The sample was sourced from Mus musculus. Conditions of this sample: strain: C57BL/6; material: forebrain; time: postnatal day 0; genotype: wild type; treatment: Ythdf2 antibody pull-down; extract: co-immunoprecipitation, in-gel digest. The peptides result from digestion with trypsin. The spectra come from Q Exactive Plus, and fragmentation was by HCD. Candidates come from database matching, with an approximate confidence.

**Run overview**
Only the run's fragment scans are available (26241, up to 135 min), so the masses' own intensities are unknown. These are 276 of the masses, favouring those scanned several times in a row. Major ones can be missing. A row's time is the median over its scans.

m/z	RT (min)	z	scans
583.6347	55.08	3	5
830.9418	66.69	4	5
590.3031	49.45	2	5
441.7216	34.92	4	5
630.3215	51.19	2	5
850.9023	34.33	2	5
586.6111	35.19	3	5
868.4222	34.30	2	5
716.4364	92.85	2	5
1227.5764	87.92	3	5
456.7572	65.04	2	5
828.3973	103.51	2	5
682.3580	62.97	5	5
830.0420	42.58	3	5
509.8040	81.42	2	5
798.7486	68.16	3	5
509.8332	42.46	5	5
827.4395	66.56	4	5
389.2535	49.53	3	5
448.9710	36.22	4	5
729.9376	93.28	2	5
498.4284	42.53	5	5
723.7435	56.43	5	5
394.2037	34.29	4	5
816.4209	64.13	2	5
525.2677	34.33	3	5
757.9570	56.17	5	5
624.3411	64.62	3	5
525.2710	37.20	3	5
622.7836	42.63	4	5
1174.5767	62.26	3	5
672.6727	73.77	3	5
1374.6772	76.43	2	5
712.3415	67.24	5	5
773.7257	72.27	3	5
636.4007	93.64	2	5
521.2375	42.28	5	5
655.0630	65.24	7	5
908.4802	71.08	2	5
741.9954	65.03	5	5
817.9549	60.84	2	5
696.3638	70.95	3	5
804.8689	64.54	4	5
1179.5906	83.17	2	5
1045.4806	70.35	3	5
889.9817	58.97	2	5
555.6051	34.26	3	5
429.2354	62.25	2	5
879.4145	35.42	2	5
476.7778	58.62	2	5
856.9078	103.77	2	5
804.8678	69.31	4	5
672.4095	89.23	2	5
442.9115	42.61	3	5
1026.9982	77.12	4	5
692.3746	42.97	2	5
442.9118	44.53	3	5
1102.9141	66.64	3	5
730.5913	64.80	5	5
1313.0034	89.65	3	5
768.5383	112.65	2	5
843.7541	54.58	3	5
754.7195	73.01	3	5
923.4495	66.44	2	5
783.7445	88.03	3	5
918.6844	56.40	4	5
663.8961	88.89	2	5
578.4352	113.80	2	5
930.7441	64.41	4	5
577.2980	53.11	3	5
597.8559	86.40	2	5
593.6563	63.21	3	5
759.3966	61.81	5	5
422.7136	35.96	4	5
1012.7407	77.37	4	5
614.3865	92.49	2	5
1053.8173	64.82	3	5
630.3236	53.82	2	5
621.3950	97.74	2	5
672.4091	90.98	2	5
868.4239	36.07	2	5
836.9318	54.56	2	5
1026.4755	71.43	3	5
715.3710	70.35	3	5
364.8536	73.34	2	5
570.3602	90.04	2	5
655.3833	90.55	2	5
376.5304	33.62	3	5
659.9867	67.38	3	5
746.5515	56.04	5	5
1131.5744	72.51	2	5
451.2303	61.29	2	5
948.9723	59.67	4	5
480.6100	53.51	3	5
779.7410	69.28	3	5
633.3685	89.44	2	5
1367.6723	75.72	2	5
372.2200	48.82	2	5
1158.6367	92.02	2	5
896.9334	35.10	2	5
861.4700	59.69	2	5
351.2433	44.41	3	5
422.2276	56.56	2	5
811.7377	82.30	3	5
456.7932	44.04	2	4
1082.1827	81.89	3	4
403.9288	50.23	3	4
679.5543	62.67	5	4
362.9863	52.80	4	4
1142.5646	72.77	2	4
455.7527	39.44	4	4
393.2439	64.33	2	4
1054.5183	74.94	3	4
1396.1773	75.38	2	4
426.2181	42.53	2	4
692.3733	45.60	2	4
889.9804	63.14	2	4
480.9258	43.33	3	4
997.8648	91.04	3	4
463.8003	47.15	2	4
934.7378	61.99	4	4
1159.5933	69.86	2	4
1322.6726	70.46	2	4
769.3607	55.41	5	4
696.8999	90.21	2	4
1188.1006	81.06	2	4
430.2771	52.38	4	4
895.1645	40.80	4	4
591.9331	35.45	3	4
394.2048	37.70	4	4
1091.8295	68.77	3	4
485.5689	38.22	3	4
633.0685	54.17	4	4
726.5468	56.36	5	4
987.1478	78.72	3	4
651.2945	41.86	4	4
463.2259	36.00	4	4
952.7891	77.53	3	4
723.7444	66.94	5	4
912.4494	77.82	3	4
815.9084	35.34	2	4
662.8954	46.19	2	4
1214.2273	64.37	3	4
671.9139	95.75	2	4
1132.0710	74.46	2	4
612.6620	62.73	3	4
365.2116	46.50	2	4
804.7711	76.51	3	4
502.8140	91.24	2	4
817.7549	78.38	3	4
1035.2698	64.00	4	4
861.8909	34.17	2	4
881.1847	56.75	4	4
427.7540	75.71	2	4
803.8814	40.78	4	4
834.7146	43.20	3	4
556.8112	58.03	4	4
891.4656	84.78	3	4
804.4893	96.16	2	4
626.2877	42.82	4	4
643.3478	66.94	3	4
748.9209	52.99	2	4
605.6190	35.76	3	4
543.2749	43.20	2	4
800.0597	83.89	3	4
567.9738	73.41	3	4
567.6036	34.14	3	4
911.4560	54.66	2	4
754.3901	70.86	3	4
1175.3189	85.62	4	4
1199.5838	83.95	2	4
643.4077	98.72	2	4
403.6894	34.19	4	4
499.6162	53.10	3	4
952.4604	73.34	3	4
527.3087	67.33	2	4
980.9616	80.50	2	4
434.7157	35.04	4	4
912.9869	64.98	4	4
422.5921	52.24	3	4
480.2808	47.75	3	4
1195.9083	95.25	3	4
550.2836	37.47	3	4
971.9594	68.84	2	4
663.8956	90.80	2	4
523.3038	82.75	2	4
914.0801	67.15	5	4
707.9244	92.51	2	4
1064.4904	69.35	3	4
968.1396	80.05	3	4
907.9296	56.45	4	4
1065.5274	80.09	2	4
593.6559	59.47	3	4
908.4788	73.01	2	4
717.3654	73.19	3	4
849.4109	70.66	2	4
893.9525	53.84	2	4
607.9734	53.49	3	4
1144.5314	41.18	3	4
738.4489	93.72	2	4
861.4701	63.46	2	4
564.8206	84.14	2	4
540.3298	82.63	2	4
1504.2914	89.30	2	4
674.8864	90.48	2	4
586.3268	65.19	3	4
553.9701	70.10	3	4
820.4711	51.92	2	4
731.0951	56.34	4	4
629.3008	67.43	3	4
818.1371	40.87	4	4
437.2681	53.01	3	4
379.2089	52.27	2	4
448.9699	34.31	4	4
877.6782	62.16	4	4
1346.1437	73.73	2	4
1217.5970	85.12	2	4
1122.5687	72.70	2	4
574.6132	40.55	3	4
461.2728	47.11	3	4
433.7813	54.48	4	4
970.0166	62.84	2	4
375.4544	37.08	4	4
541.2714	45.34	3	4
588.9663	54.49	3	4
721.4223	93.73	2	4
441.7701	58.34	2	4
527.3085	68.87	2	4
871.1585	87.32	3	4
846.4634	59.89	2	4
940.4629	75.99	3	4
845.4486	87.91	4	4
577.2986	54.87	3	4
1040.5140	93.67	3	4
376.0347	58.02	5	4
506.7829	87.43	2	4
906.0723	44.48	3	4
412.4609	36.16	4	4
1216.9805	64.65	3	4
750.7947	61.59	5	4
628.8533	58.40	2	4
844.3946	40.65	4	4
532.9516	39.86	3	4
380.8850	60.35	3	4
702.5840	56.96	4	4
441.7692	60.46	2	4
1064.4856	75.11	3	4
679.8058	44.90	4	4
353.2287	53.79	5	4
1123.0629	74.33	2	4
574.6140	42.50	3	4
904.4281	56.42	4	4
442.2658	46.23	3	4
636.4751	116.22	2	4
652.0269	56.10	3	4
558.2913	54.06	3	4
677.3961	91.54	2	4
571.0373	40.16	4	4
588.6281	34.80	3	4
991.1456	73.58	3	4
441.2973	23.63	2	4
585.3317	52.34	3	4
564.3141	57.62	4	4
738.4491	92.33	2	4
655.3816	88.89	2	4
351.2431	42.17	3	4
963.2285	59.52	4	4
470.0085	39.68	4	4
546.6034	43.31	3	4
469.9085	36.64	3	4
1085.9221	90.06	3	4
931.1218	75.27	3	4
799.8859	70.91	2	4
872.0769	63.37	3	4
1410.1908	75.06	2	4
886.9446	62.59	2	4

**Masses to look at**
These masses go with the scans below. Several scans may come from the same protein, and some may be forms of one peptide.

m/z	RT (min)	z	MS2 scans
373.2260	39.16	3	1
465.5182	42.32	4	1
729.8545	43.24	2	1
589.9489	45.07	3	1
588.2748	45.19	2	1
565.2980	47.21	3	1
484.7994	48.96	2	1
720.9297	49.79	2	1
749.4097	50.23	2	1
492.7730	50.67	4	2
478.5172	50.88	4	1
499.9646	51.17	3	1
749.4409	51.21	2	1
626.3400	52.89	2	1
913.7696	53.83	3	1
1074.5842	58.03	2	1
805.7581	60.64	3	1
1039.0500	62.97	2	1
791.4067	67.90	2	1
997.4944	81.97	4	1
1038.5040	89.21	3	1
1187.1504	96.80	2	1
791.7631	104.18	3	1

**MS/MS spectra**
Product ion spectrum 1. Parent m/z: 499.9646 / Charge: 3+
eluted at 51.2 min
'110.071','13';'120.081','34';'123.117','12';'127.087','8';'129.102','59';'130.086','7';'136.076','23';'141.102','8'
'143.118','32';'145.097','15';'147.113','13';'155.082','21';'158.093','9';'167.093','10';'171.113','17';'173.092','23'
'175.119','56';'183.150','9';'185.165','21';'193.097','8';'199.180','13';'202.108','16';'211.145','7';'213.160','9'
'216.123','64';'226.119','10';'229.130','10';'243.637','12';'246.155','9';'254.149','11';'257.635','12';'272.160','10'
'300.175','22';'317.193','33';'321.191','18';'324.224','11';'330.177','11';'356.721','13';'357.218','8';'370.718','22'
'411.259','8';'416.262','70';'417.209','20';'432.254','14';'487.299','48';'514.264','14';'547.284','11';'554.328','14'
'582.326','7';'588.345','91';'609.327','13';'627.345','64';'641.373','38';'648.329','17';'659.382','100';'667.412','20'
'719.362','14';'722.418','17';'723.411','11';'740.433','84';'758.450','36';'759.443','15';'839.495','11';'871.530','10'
Peptide candidates:
1. [Carbamidomethyl]-SGKSPILVATAVAAR (confidence 0.70)
Source protein: ATP-dependent RNA helicase DDX3X (Ddx3x, Q62167) (or a close relative), if the peptide is right
What each peak is: 143.118 internal VA-CO, 145.097 internal AT-CO, 155.082 internal AT-H2O, 158.093 y1-NH3+, 171.113 internal VA, 173.092 internal AT, 175.119 y1+, 183.150 internal PI-CO, 185.165 internal LV-CO, 211.145 internal PI, 213.160 internal LV, 229.130 y2-NH3+, 246.155 y2+, 254.149 internal VAT-H2O, 257.635 b5++, 272.160 internal VAT, 317.193 y3+, 321.191 y7-H2O++, 330.177 b3+, 370.718 b7++, 411.259 internal SPIL, 416.262 y4+, 417.209 b4+, 487.299 y5+, 514.264 b5+, 588.345 y6+, 627.345 b6+, 641.373 y7-H2O+, 659.382 y7+, 722.418 b7-H2O+, 740.433 b7+, 758.450 y8+, 839.495 b8+, 871.530 y9+

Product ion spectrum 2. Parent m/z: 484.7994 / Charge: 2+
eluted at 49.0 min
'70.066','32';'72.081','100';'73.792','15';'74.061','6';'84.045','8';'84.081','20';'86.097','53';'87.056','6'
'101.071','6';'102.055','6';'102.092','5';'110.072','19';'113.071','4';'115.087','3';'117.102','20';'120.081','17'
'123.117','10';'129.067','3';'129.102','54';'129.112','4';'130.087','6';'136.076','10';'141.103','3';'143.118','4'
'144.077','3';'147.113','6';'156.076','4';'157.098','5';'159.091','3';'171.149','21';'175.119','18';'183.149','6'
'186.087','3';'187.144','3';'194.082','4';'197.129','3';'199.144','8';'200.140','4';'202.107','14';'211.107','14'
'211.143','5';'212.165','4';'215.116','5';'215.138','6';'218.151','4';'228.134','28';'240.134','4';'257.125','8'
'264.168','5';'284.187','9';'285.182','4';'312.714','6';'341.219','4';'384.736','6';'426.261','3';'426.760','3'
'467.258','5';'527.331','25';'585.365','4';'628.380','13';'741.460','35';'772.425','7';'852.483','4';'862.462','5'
Peptide candidates:
1. VQLTPLAAR (confidence 0.95)
Source protein: Immunoglobulin superfamily containing leucine-rich repeat protein 2 (Islr2, Q5RKR3)
What each peak is: 70.066 imm(P), 72.081 imm(V), 74.061 imm(T), 84.045 imm(Q-NH3), 86.097 imm(L/I), 101.071 imm(Q), 175.119 y1+, 183.149 internal PL-CO, 187.144 internal LT-CO, 197.129 internal LT-H2O, 200.140 a2+, 211.107 b2-NH3+, 211.143 internal PL, 215.138 internal LT, 228.134 b2+, 264.168 y5++, 341.219 b3+, 426.261 y8-H2O++, 527.331 y5+, 628.380 y6+, 741.460 y7+, 852.483 y8-NH3+

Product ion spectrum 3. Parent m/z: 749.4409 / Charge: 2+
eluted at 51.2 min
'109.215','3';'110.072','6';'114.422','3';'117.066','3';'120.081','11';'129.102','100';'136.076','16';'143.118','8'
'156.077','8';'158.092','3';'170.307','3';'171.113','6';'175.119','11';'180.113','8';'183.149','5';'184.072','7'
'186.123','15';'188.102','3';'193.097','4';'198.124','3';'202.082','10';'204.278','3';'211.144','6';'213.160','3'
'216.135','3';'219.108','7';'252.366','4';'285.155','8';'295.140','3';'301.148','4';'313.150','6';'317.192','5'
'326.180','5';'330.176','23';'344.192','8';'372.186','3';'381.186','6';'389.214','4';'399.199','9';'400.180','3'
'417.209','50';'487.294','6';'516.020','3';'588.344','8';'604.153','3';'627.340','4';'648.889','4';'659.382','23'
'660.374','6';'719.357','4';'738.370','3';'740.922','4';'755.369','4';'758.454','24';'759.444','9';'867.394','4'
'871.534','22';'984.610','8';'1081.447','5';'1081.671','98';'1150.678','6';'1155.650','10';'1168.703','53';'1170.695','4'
Peptide candidates:
1. [Carbamidomethyl]-SGKSPILVATAVAAR (confidence 0.75)
Source protein: ATP-dependent RNA helicase DDX3X (Ddx3x, Q62167) (or a close relative), if the peptide is right
What each peak is: 117.066 a1+, 143.118 internal VA-CO, 158.092 y1-NH3+, 171.113 internal VA, 175.119 y1+, 183.149 internal PI-CO, 184.072 b2-H2O+, 186.123 internal GK, 198.124 internal KS-H2O, 202.082 b2+, 211.144 internal PI, 213.160 internal LV, 216.135 internal KS, 313.150 b3-NH3+, 317.192 y3+, 330.176 b3+, 389.214 a4+, 399.199 b4-H2O+, 400.180 b4-NH3+, 417.209 b4+, 487.294 y5+, 588.344 y6+, 627.340 b6+, 659.382 y7+, 740.922 precursor-NH3++, 758.454 y8+, 871.534 y9+, 984.610 y10+, 1081.671 y11+, 1168.703 y12+

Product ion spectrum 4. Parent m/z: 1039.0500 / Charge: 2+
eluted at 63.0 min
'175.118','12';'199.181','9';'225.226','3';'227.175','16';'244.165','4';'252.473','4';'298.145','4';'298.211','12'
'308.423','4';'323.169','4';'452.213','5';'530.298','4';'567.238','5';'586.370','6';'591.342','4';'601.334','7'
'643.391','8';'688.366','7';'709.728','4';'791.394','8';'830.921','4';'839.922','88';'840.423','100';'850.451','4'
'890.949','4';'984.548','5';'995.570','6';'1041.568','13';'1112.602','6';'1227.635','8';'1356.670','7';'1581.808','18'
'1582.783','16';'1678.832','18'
Peptide candidates:
1. ILATPPQEDAPSVD[Carbamidomethyl]IANIR (confidence 0.40)
Source protein: Transketolase (Tkt, P40142), if the peptide is right
What each peak is: 175.118 y1+, 199.181 a2+, 227.175 b2+, 298.211 b3+, 323.169 internal PPQ, 452.213 internal PPQE, 567.238 internal PPQED, 586.370 y5+, 791.394 y14++, 830.921 y15-H2O++, 839.922 y15++, 840.423 y15++ isotope, 1041.568 y9+, 1112.602 y10+, 1227.635 y11+, 1356.670 y12+, 1678.832 y15+

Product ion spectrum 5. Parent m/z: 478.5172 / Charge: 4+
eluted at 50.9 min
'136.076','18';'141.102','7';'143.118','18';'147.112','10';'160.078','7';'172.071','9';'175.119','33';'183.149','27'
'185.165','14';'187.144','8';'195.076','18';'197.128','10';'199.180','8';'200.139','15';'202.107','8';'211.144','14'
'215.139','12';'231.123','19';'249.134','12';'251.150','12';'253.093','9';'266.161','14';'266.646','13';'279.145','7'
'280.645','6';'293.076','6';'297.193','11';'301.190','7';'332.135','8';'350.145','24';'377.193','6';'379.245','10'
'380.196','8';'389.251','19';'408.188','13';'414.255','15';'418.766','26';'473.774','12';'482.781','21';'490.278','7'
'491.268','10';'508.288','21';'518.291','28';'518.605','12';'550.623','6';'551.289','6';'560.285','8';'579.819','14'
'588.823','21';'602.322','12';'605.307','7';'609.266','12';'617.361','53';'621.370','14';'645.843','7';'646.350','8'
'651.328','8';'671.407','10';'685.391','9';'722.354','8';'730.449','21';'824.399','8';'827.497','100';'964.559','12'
Peptide candidates:
1. KHLEINPDHPIVETLR (confidence 0.99)
Source protein: Heat shock protein HSP 90-beta (Hsp90ab1, P11499)
What each peak is: 175.119 y1+, 183.149 internal PI-CO, 187.144 internal TL-CO, 197.128 internal TL-H2O, 211.144 internal PI, 215.139 internal TL, 249.134 b2-NH3+, 251.150 internal HL, 253.093 internal DH, 266.161 b2+, 350.145 internal PDH, 379.245 b3+, 380.196 internal HLE, 389.251 y3+, 414.255 y7++, 473.774 y8-H2O++, 482.781 y8++, 490.278 b4-H2O+, 508.288 b4+, 518.291 y4+, 560.285 internal PDHPI, 579.819 y10-H2O++, 588.823 y10++, 617.361 y5+, 621.370 b5+, 645.843 y11++, 646.350 y11++ isotope, 730.449 y6+, 827.497 y7+, 964.559 y8+

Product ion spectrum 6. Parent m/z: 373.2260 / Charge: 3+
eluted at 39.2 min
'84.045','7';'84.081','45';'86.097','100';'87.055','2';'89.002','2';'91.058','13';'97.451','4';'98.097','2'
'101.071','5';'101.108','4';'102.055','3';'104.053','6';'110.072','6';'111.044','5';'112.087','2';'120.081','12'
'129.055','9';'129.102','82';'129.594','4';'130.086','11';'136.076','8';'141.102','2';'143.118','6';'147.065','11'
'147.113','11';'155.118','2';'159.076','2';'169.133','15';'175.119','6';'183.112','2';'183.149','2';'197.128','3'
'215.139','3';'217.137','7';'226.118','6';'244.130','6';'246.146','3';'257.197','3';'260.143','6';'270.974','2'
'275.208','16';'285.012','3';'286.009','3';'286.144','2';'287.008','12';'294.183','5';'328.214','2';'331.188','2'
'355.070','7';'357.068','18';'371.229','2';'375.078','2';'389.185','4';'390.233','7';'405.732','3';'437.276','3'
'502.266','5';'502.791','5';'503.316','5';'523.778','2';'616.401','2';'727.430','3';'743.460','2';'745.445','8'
Peptide candidates:
1. LMKEILDKK (confidence 0.99)
Source protein: Heat shock protein HSP 90-beta (Hsp90ab1, P11499)
What each peak is: 84.045 imm(E-H2O), 84.081 imm(K-NH3), 86.097 imm(L/I), 101.108 imm(K), 102.055 imm(E), 104.053 imm(M), 129.102 y1-H2O+, 129.594 y2-NH3++, 130.086 y1-NH3+, 147.113 y1+, 217.137 a2+, 257.197 y2-H2O+, 275.208 y2+, 371.229 internal KEI, 389.185 internal MKE, 390.233 y3+, 437.276 y7++, 502.266 b4+, 502.791 y8++, 503.316 y4+, 616.401 y5+, 727.430 y6-H2O+, 745.445 y6+

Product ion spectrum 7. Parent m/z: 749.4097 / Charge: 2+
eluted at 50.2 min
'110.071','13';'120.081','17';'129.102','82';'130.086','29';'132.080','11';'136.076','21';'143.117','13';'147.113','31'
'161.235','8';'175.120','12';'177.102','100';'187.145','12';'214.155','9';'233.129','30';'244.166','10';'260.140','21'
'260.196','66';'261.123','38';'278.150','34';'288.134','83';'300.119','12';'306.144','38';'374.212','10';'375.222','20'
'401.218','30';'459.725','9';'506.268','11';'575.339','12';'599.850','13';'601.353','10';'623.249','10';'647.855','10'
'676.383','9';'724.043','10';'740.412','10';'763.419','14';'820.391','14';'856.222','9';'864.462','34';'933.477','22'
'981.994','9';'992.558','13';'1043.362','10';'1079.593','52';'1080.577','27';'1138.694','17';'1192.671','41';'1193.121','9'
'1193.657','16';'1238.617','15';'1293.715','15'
Peptide candidates:
1. [Carbamidomethyl]-FTISKTSTTVDLK (confidence 0.85)
What each peak is: 120.081 imm(F), 129.102 y1-H2O+, 130.086 y1-NH3+, 147.113 y1+, 177.102 a1+, 260.196 y2+, 278.150 a2+, 288.134 b2-H2O+, 306.144 b2+, 375.222 y3+, 401.218 b3-H2O+, 506.268 b4+, 575.339 y5+, 676.383 y6+, 740.412 precursor-H2O++, 763.419 y7+, 864.462 y8+, 992.558 y9+, 1079.593 y10+, 1192.671 y11+, 1238.617 b11+, 1293.715 y12+

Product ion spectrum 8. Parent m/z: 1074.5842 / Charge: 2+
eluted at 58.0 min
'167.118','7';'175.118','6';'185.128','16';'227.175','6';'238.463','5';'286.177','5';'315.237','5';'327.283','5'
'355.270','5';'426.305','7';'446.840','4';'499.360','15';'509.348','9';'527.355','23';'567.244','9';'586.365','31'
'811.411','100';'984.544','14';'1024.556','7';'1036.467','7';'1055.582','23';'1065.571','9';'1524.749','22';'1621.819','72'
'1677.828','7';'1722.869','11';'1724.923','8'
Peptide candidates:
1. KILATPPQEDAPSVDIANIR (confidence 0.90)
Source protein: Transketolase (Tkt, P40142)
What each peak is: 175.118 y1+, 185.128 internal LA, 227.175 internal IL, 286.177 internal LAT, 355.270 b3+, 426.305 b4+, 499.360 a5+, 509.348 b5-H2O+, 527.355 b5+, 567.244 internal PPQED, 586.365 y5+, 811.411 y15++, 984.544 y9+, 1055.582 y10+, 1065.571 precursor-H2O++, 1524.749 y14+, 1621.819 y15+, 1722.869 y16+

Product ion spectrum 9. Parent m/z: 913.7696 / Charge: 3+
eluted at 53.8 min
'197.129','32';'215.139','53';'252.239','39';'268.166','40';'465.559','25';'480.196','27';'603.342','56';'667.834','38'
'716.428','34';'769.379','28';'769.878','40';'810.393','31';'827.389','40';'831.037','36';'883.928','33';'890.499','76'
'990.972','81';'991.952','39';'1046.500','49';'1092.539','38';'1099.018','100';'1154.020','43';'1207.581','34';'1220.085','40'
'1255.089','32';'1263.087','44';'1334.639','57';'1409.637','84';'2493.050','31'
Peptide candidates:
1. LTSNQSQGSALDKSDDSDSSLSEVLR (confidence 0.90)
Source protein: Kinesin-like protein KIF21B (Kif21b, Q9QXL1)
What each peak is: 197.129 b2-H2O+, 215.139 b2+, 603.342 y5+, 716.428 y6+, 769.379 y14++, 769.878 y14++ isotope, 890.499 y8+, 990.972 y19++, 1046.500 y20-NH3++, 1092.539 y10+, 1154.020 y22-NH3++, 1207.581 y11+, 1263.087 y24++, 1409.637 y13+

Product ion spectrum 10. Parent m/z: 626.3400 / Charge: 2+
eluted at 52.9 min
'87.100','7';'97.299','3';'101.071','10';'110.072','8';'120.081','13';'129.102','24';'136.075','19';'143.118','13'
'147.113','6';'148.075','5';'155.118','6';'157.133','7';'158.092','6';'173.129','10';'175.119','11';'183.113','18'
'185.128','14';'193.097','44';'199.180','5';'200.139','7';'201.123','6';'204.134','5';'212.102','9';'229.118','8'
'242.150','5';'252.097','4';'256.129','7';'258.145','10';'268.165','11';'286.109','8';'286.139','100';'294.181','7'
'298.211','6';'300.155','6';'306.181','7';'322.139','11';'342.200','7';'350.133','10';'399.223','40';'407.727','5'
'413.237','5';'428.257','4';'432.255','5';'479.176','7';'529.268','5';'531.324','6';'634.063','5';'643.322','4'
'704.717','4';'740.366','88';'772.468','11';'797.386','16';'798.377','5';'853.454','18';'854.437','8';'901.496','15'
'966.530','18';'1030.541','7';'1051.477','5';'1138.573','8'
Peptide candidates:
1. [Carbamidomethyl]-IDIIPNPQER (confidence 0.50)
2. ID[Carbamidomethyl]IIPNPQER (confidence 0.40)
Source protein: Heat shock protein HSP 90-beta (Hsp90ab1, P11499)
What each peak is for the leading candidate: 101.071 imm(Q), 143.118 a1+, 158.092 y1-NH3+, 175.119 y1+, 201.123 internal DI-CO, 212.102 internal PN, 229.118 internal DI, 258.145 a2+, 286.139 b2+, 342.200 internal DII, 399.223 b3+, 529.268 y4+, 643.322 y5+, 740.366 y6+, 853.454 y7+, 966.530 y8+

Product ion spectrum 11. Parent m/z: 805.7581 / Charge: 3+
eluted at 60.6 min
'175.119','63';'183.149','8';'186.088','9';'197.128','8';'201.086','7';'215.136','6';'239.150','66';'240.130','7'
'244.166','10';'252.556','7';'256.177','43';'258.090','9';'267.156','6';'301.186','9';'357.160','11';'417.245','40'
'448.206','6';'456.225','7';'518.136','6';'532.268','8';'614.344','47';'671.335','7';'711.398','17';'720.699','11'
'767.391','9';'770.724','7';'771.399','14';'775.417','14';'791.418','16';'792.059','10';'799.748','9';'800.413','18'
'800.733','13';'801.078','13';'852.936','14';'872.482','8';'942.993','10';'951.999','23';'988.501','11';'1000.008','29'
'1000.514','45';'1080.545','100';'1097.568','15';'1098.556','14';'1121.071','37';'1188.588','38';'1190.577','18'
Peptide candidates:
1. VRPC[Carbamidomethyl]VVYGGAEIGQQIRDLER (confidence 0.90)
Source protein: ATP-dependent RNA helicase DDX3X (Ddx3x, Q62167)
What each peak is: 175.119 y1+, 186.088 internal GQ, 201.086 internal AE, 239.150 b2-NH3+, 256.177 b2+, 258.090 internal PC[Carbamidomethyl], 357.160 internal PC[Carbamidomethyl]V, 417.245 y3+, 456.225 internal PC[Carbamidomethyl]VV, 532.268 y4+, 614.344 y10++, 671.335 y5-NH3+, 711.398 b6+, 720.699 y19+++, 771.399 y14++, 799.748 precursor-H2O+++, 852.936 y15++, 942.993 y17-H2O++, 951.999 y17++, 988.501 b9+, 1000.008 b18++, 1000.514 b18++ isotope, 1080.545 y19++, 1097.568 y9-NH3+, 1121.071 b20++, 1188.588 b11+

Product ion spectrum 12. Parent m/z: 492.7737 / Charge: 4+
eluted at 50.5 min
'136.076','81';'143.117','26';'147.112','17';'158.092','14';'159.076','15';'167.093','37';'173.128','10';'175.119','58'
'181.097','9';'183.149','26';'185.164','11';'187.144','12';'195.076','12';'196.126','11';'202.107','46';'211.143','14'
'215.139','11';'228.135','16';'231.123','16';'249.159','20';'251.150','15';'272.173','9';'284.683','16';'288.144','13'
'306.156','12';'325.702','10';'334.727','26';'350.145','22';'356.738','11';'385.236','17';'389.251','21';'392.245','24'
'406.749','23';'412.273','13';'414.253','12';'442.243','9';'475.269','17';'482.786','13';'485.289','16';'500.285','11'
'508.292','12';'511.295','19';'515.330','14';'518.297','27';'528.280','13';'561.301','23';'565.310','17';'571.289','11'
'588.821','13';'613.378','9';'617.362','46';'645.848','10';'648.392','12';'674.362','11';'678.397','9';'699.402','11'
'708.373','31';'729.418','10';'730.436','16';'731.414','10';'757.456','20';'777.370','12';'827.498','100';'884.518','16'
Peptide candidates:
1. [Carbamidomethyl]-KHLEINPDHPIVETLR (confidence 0.40)
2. KH[Carbamidomethyl]LEINPDHPIVETLR (confidence 0.25)
3. K[Carbamidomethyl]HLEINPDHPIVETLR (confidence 0.05)
Source protein: Heat shock protein HSP 90-beta (Hsp90ab1, P11499), if the peptide is right
What each peak is for the leading candidate: 158.092 y1-NH3+, 175.119 y1+, 306.156 b2-NH3+, 350.145 internal PDH, 389.251 y3+, 414.253 y7++, 482.786 y8++, 500.285 y4-H2O+, 518.297 y4+, 565.310 b4+, 571.289 b9++, 588.821 y10++, 617.362 y5+, 645.848 y11++, 678.397 b5+, 730.436 y6+, 827.498 y7+

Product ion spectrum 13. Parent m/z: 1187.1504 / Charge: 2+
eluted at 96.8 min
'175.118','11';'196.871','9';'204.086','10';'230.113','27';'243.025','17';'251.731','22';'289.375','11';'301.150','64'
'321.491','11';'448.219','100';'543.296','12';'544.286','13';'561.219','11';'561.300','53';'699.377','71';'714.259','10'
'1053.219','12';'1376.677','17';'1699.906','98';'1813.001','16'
Peptide candidates:
1. [Carbamidomethyl]-TAAFLLPILSQIYADGPGEALR (confidence 0.35)
Source protein: ATP-dependent RNA helicase DDX3X (Ddx3x, Q62167), if the peptide is right
What each peak is: 175.118 y1+, 230.113 b2+, 301.150 b3+, 448.219 b4+, 543.296 b5-H2O+, 561.300 b5+, 699.377 y7+, 1376.677 y13+, 1699.906 y16+, 1813.001 y17+

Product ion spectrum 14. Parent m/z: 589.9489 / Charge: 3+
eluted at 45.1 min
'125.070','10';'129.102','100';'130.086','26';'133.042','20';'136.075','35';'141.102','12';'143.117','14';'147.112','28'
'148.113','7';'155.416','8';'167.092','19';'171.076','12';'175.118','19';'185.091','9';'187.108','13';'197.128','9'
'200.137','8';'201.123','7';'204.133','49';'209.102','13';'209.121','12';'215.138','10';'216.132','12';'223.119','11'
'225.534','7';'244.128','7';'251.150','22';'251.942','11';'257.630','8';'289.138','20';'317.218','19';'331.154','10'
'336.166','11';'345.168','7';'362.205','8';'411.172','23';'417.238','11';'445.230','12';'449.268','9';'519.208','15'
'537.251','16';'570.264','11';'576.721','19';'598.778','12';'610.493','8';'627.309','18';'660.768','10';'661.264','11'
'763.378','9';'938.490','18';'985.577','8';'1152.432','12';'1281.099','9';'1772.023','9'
Peptide candidates:
1. HLGHC[Carbamidomethyl]TDTDDVSLLGK (confidence 0.99)
Source protein: Tomoregulin-1 (Tmeff1, Q6PFE7)
What each peak is: 129.102 y1-H2O+, 130.086 y1-NH3+, 133.042 imm(C(cam)), 147.112 y1+, 148.113 y1+ isotope, 187.108 y2-NH3+, 204.133 y2+, 223.119 b4++, 251.150 b2+, 317.218 y3+, 411.172 b7++, 417.238 a4+, 445.230 b4+, 519.208 b9++, 576.721 b10++, 660.768 b12-H2O++, 661.264 b12-H2O++ isotope, 1152.432 b10+

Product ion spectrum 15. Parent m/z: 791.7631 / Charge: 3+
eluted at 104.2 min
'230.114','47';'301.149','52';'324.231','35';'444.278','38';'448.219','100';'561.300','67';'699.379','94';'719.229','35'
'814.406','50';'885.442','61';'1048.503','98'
Peptide candidates:
1. [Carbamidomethyl]-TAAFLLPILSQIYADGPGEALR (confidence 0.40)
Source protein: ATP-dependent RNA helicase DDX3X (Ddx3x, Q62167), if the peptide is right
What each peak is: 230.114 b2+, 301.149 b3+, 448.219 b4+, 561.300 b5+, 699.379 y7+, 814.406 y8+, 885.442 y9+, 1048.503 y10+

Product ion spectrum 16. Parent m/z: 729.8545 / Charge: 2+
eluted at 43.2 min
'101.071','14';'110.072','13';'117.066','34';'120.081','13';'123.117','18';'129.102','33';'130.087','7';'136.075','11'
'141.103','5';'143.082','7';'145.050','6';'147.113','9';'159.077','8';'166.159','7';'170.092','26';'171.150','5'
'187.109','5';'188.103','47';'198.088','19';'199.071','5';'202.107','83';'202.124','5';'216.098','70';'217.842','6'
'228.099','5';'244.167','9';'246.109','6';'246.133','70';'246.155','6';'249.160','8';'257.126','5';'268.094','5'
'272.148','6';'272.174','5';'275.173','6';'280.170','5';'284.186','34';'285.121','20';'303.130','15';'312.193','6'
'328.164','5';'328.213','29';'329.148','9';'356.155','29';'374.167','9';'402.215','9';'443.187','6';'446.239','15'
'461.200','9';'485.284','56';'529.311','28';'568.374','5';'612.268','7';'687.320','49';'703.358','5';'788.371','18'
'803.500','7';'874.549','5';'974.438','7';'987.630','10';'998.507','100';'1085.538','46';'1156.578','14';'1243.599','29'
Peptide candidates:
1. [Carbamidomethyl]-SASASPLTPC[Carbamidomethyl]SAPR (confidence 0.65)
Source protein: MAP7 domain-containing protein 1 (Map7d1, A2AJI0), if the peptide is right
What each peak is: 117.066 a1+, 159.077 internal AS, 188.103 a2+, 198.088 b2-H2O+, 216.098 b2+, 228.099 internal SAS-H2O, 246.109 internal SAS, 272.174 y2+, 285.121 b3-H2O+, 303.130 b3+, 312.193 internal PLT, 356.155 b4-H2O+, 374.167 b4+, 443.187 b5-H2O+, 461.200 b5+, 687.320 y6+, 788.371 y7+, 998.507 y9+, 1085.538 y10+, 1156.578 y11+, 1243.599 y12+

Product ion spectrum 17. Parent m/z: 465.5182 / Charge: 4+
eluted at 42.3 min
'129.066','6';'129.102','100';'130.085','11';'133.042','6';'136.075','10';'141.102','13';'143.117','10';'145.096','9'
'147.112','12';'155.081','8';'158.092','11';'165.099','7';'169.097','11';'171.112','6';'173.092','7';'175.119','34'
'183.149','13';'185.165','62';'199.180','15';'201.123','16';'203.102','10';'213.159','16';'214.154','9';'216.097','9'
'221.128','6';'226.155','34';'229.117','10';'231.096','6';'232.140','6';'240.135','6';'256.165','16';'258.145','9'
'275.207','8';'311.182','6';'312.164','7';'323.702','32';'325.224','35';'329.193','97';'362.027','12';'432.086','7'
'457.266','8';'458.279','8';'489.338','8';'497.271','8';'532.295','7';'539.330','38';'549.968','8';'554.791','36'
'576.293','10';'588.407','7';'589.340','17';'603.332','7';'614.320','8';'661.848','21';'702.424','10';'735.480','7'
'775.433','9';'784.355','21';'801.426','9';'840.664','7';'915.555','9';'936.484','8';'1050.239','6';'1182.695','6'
Peptide candidates:
1. VIPKVPSKNQNDPLPGR (confidence 0.90)
Source protein: Cold shock domain-containing protein E1 (Csde1, Q91W50)
What each peak is: 158.092 y1-NH3+, 165.099 y3++, 175.119 y1+, 185.165 a2+, 213.159 b2+, 232.140 y2+, 311.182 y3-H2O+, 312.164 y3-NH3+, 325.224 internal PKV, 329.193 y3+, 539.330 y5+, 661.848 y12++, 775.433 y14++

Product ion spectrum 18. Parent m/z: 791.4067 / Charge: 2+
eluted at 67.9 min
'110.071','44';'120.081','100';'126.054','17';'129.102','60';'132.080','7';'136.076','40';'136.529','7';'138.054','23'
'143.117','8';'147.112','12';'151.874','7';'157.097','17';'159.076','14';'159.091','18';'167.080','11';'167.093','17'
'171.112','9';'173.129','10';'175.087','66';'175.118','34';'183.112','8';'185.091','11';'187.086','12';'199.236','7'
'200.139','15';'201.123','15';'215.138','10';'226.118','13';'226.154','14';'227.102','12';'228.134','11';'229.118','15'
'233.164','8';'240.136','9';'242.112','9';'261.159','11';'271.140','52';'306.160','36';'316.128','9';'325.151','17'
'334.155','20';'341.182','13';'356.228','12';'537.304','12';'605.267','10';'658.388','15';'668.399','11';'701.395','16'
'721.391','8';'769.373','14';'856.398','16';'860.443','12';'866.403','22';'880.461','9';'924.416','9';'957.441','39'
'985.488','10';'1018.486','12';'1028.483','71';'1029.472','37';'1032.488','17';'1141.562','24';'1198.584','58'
Peptide candidates:
1. VGNLGLATSFFNE[Carbamidomethyl]R (confidence 0.70)
Source protein: ATP-dependent RNA helicase DDX3X (Ddx3x, Q62167) (or a close relative), if the peptide is right
What each peak is: 120.081 imm(F), 129.102 a2+, 157.097 b2+, 175.118 y1+, 271.140 b3+, 537.304 b6-NH3+, 605.267 y4-NH3+, 769.373 y5+, 856.398 y6+, 957.441 y7+, 1028.483 y8+, 1141.562 y9+, 1198.584 y10+

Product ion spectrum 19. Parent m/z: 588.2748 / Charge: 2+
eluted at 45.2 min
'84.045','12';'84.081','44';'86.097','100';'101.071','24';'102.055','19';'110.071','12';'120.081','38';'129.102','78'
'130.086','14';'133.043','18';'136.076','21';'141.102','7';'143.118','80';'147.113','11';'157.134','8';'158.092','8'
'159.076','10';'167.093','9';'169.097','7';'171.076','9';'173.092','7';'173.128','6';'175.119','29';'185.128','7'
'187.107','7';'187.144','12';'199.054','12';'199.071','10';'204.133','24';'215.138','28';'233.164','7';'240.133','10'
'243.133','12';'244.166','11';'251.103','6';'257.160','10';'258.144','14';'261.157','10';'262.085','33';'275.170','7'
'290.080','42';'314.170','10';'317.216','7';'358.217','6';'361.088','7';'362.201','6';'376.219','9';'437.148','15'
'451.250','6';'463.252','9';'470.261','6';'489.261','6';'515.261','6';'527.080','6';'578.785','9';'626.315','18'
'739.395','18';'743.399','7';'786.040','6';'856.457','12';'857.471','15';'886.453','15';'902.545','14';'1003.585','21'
Peptide candidates:
1. C[Carbamidomethyl]EFIYSTQK (confidence 0.99)
Source protein: Tomoregulin-1 (Tmeff1, Q6PFE7)
What each peak is: 84.045 imm(E-H2O), 84.081 imm(K-NH3), 86.097 imm(L/I), 101.071 imm(Q), 102.055 imm(E), 120.081 imm(F), 129.102 y1-H2O+, 130.086 y1-NH3+, 133.043 a1+, 136.076 imm(Y), 147.113 y1+, 257.160 y2-H2O+, 258.144 y2-NH3+, 262.085 a2+, 275.170 y2+, 290.080 b2+, 376.219 y3+, 437.148 b3+, 463.252 y4+, 626.315 y5+, 739.395 y6+, 886.453 y7+

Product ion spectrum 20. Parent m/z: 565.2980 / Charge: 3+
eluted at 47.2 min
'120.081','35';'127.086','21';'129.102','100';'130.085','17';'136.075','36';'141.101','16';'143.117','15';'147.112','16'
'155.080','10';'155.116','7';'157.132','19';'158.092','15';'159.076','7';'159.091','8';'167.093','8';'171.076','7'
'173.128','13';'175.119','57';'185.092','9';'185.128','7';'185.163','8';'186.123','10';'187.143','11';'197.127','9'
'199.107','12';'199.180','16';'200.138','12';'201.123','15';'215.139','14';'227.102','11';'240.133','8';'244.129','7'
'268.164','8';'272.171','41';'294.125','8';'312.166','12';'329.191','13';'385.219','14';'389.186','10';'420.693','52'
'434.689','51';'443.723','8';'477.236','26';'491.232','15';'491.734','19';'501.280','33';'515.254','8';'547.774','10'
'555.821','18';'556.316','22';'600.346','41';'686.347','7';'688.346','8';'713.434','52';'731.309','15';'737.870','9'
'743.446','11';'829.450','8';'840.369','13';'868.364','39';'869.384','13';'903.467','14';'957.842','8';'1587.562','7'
Peptide candidates:
1. DLERGC[Carbamidomethyl]HLLVATPGR (confidence 0.99)
Source protein: ATP-dependent RNA helicase DDX3X (Ddx3x, Q62167) (or a close relative)
What each peak is: 158.092 y1-NH3+, 175.119 y1+, 201.123 a2+, 312.166 y3-NH3+, 329.191 y3+, 434.689 b7++, 491.232 b8++, 501.280 y5+, 547.774 b9++, 600.346 y6+, 713.434 y7+, 731.309 b6+, 868.364 b7+

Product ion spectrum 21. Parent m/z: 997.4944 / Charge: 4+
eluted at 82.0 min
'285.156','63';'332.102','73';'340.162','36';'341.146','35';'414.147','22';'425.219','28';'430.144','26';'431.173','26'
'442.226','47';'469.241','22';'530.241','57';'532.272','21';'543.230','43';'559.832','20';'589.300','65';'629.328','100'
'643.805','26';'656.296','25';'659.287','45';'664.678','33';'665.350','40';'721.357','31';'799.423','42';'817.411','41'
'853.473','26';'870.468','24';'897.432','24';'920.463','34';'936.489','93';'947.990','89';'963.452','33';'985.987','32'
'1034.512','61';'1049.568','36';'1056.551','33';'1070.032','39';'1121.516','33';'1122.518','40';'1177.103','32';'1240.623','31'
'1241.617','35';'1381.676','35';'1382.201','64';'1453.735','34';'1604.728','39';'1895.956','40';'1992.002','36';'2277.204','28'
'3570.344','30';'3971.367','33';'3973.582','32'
Peptide candidates:
1. [Carbamidomethyl]-NC[Carbamidomethyl]VVELNFGQKEEPFFPPPEEFVFIHAVPVEER (confidence 0.35)
Source protein: Heterogeneous nuclear ribonucleoprotein U-like protein 2 (Hnrnpul2, Q00PI9), if the peptide is right
What each peak is: 332.102 b2+, 414.147 b3-NH3+, 431.173 b3+, 530.241 b4+, 532.272 y4+, 629.328 y5+, 659.287 b5+, 664.678 y17+++, 799.423 y7+, 936.489 y8+, 947.990 y16++, 1034.512 y26+++, 1049.568 y9+, 1070.032 y18++, 1604.728 b13+, 1992.002 y17+

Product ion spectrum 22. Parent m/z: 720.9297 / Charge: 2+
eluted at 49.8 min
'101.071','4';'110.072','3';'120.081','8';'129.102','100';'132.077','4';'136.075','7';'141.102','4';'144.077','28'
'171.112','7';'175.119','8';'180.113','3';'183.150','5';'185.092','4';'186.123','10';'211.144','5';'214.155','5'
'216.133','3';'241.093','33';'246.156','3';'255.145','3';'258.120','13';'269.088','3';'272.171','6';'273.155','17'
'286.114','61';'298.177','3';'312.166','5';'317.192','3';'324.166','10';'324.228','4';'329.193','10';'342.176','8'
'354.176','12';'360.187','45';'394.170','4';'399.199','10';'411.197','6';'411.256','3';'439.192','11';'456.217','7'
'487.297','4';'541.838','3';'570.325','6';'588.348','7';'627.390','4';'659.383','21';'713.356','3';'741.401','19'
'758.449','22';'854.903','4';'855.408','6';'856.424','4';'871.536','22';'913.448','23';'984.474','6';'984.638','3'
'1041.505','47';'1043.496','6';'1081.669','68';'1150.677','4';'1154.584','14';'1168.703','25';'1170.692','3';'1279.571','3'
Peptide candidates:
1. SGKSPILVATAVAAR (confidence 0.99)
Source protein: ATP-dependent RNA helicase DDX3X (Ddx3x, Q62167) (or a close relative)
What each peak is: 175.119 y1+, 246.156 y2+, 255.145 b3-H2O+, 273.155 b3+, 298.177 internal SPI, 317.192 y3+, 324.228 internal PIL, 342.176 b4-H2O+, 360.187 b4+, 411.256 internal SPIL, 487.297 y5+, 570.325 b6+, 588.348 y6+, 659.383 y7+, 758.449 y8+, 871.536 y9+, 1081.669 y11+, 1168.703 y12+

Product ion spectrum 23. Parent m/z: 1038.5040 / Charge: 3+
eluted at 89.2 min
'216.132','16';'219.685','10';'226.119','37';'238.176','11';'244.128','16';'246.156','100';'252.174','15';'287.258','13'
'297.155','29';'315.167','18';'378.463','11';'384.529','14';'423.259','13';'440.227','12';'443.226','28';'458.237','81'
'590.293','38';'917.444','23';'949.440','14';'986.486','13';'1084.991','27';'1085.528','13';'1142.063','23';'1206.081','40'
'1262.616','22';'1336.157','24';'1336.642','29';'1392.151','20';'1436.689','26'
Peptide candidates:
1. [Carbamidomethyl]-VSAQFLELYNEEILDLFDSTRDPDAR (confidence 0.40)
Source protein: Kinesin-like protein KIF21B (Kif21b, Q9QXL1), if the peptide is right
What each peak is: 216.132 a2+, 226.119 b2-H2O+, 244.128 b2+, 246.156 y2+, 297.155 b3-H2O+, 315.167 b3+, 440.227 y4-H2O+, 443.226 b4+, 458.237 y4+, 590.293 b5+, 917.444 y8+, 1206.081 y20++, 1262.616 y21++, 1336.157 y22++

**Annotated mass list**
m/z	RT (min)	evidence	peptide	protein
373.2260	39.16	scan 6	LMKEILDKK	Hsp90ab1
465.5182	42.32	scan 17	VIPKVPSKNQNDPLPGR	Csde1
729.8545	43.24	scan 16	[Carbamidomethyl]-SASASPLTPC[Carbamidomethyl]SAPR (uncertain)	Map7d1, if the peptide is right
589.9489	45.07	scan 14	HLGHC[Carbamidomethyl]TDTDDVSLLGK	Tmeff1
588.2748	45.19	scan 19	C[Carbamidomethyl]EFIYSTQK	Tmeff1
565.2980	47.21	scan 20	DLERGC[Carbamidomethyl]HLLVATPGR	Ddx3x (or a close relative)
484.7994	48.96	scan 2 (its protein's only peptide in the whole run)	VQLTPLAAR	Islr2 (rests on one peptide)
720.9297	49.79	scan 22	SGKSPILVATAVAAR	Ddx3x (or a close relative)
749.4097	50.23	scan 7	[Carbamidomethyl]-FTISKTSTTVDLK	-
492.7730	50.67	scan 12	[Carbamidomethyl]-KHLEINPDHPIVETLR (only a guess)	Hsp90ab1, if the peptide is right
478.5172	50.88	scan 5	KHLEINPDHPIVETLR	Hsp90ab1
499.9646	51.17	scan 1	[Carbamidomethyl]-SGKSPILVATAVAAR (uncertain)	Ddx3x (or a close relative), if the peptide is right
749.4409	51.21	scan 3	[Carbamidomethyl]-SGKSPILVATAVAAR (uncertain)	Ddx3x (or a close relative), if the peptide is right
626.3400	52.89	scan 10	[Carbamidomethyl]-IDIIPNPQER (site uncertain)	Hsp90ab1
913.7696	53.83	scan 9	LTSNQSQGSALDKSDDSDSSLSEVLR	Kif21b
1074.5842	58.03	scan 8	KILATPPQEDAPSVDIANIR	Tkt
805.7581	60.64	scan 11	VRPC[Carbamidomethyl]VVYGGAEIGQQIRDLER	Ddx3x
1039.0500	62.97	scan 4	ILATPPQEDAPSVD[Carbamidomethyl]IANIR (only a guess)	Tkt, if the peptide is right
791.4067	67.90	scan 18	VGNLGLATSFFNE[Carbamidomethyl]R (uncertain)	Ddx3x (or a close relative), if the peptide is right
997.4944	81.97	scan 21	[Carbamidomethyl]-NC[Carbamidomethyl]VVELNFGQKEEPFFPPPEEFVFIHAVPVEER (only a guess)	Hnrnpul2, if the peptide is right
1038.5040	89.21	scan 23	[Carbamidomethyl]-VSAQFLELYNEEILDLFDSTRDPDAR (only a guess)	Kif21b, if the peptide is right
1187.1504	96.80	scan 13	[Carbamidomethyl]-TAAFLLPILSQIYADGPGEALR (only a guess)	Ddx3x, if the peptide is right
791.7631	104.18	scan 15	[Carbamidomethyl]-TAAFLLPILSQIYADGPGEALR (only a guess)	Ddx3x, if the peptide is right

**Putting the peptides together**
- Scans 5, 6 and 10: 3 peptides of Heat shock protein HSP 90-beta (Hsp90ab1, P11499). These scans cover residues 73-82, 566-574 and 624-639 of its 724 residues. Scan 12 may belong here too.
- Scans 11, 20 and 22: 3 peptides of ATP-dependent RNA helicase DDX3X (Ddx3x, Q62167). These scans cover residues 295-326 and 489-503 of its 662 residues. 2 of the peptides could also come from a close relative. Scans 1, 3, 13, 15 and 18 may belong here too.
- Scans 14 and 19: 2 peptides of Tomoregulin-1 (Tmeff1, Q6PFE7). These scans cover residues 223-238 and 280-288 of its 372 residues.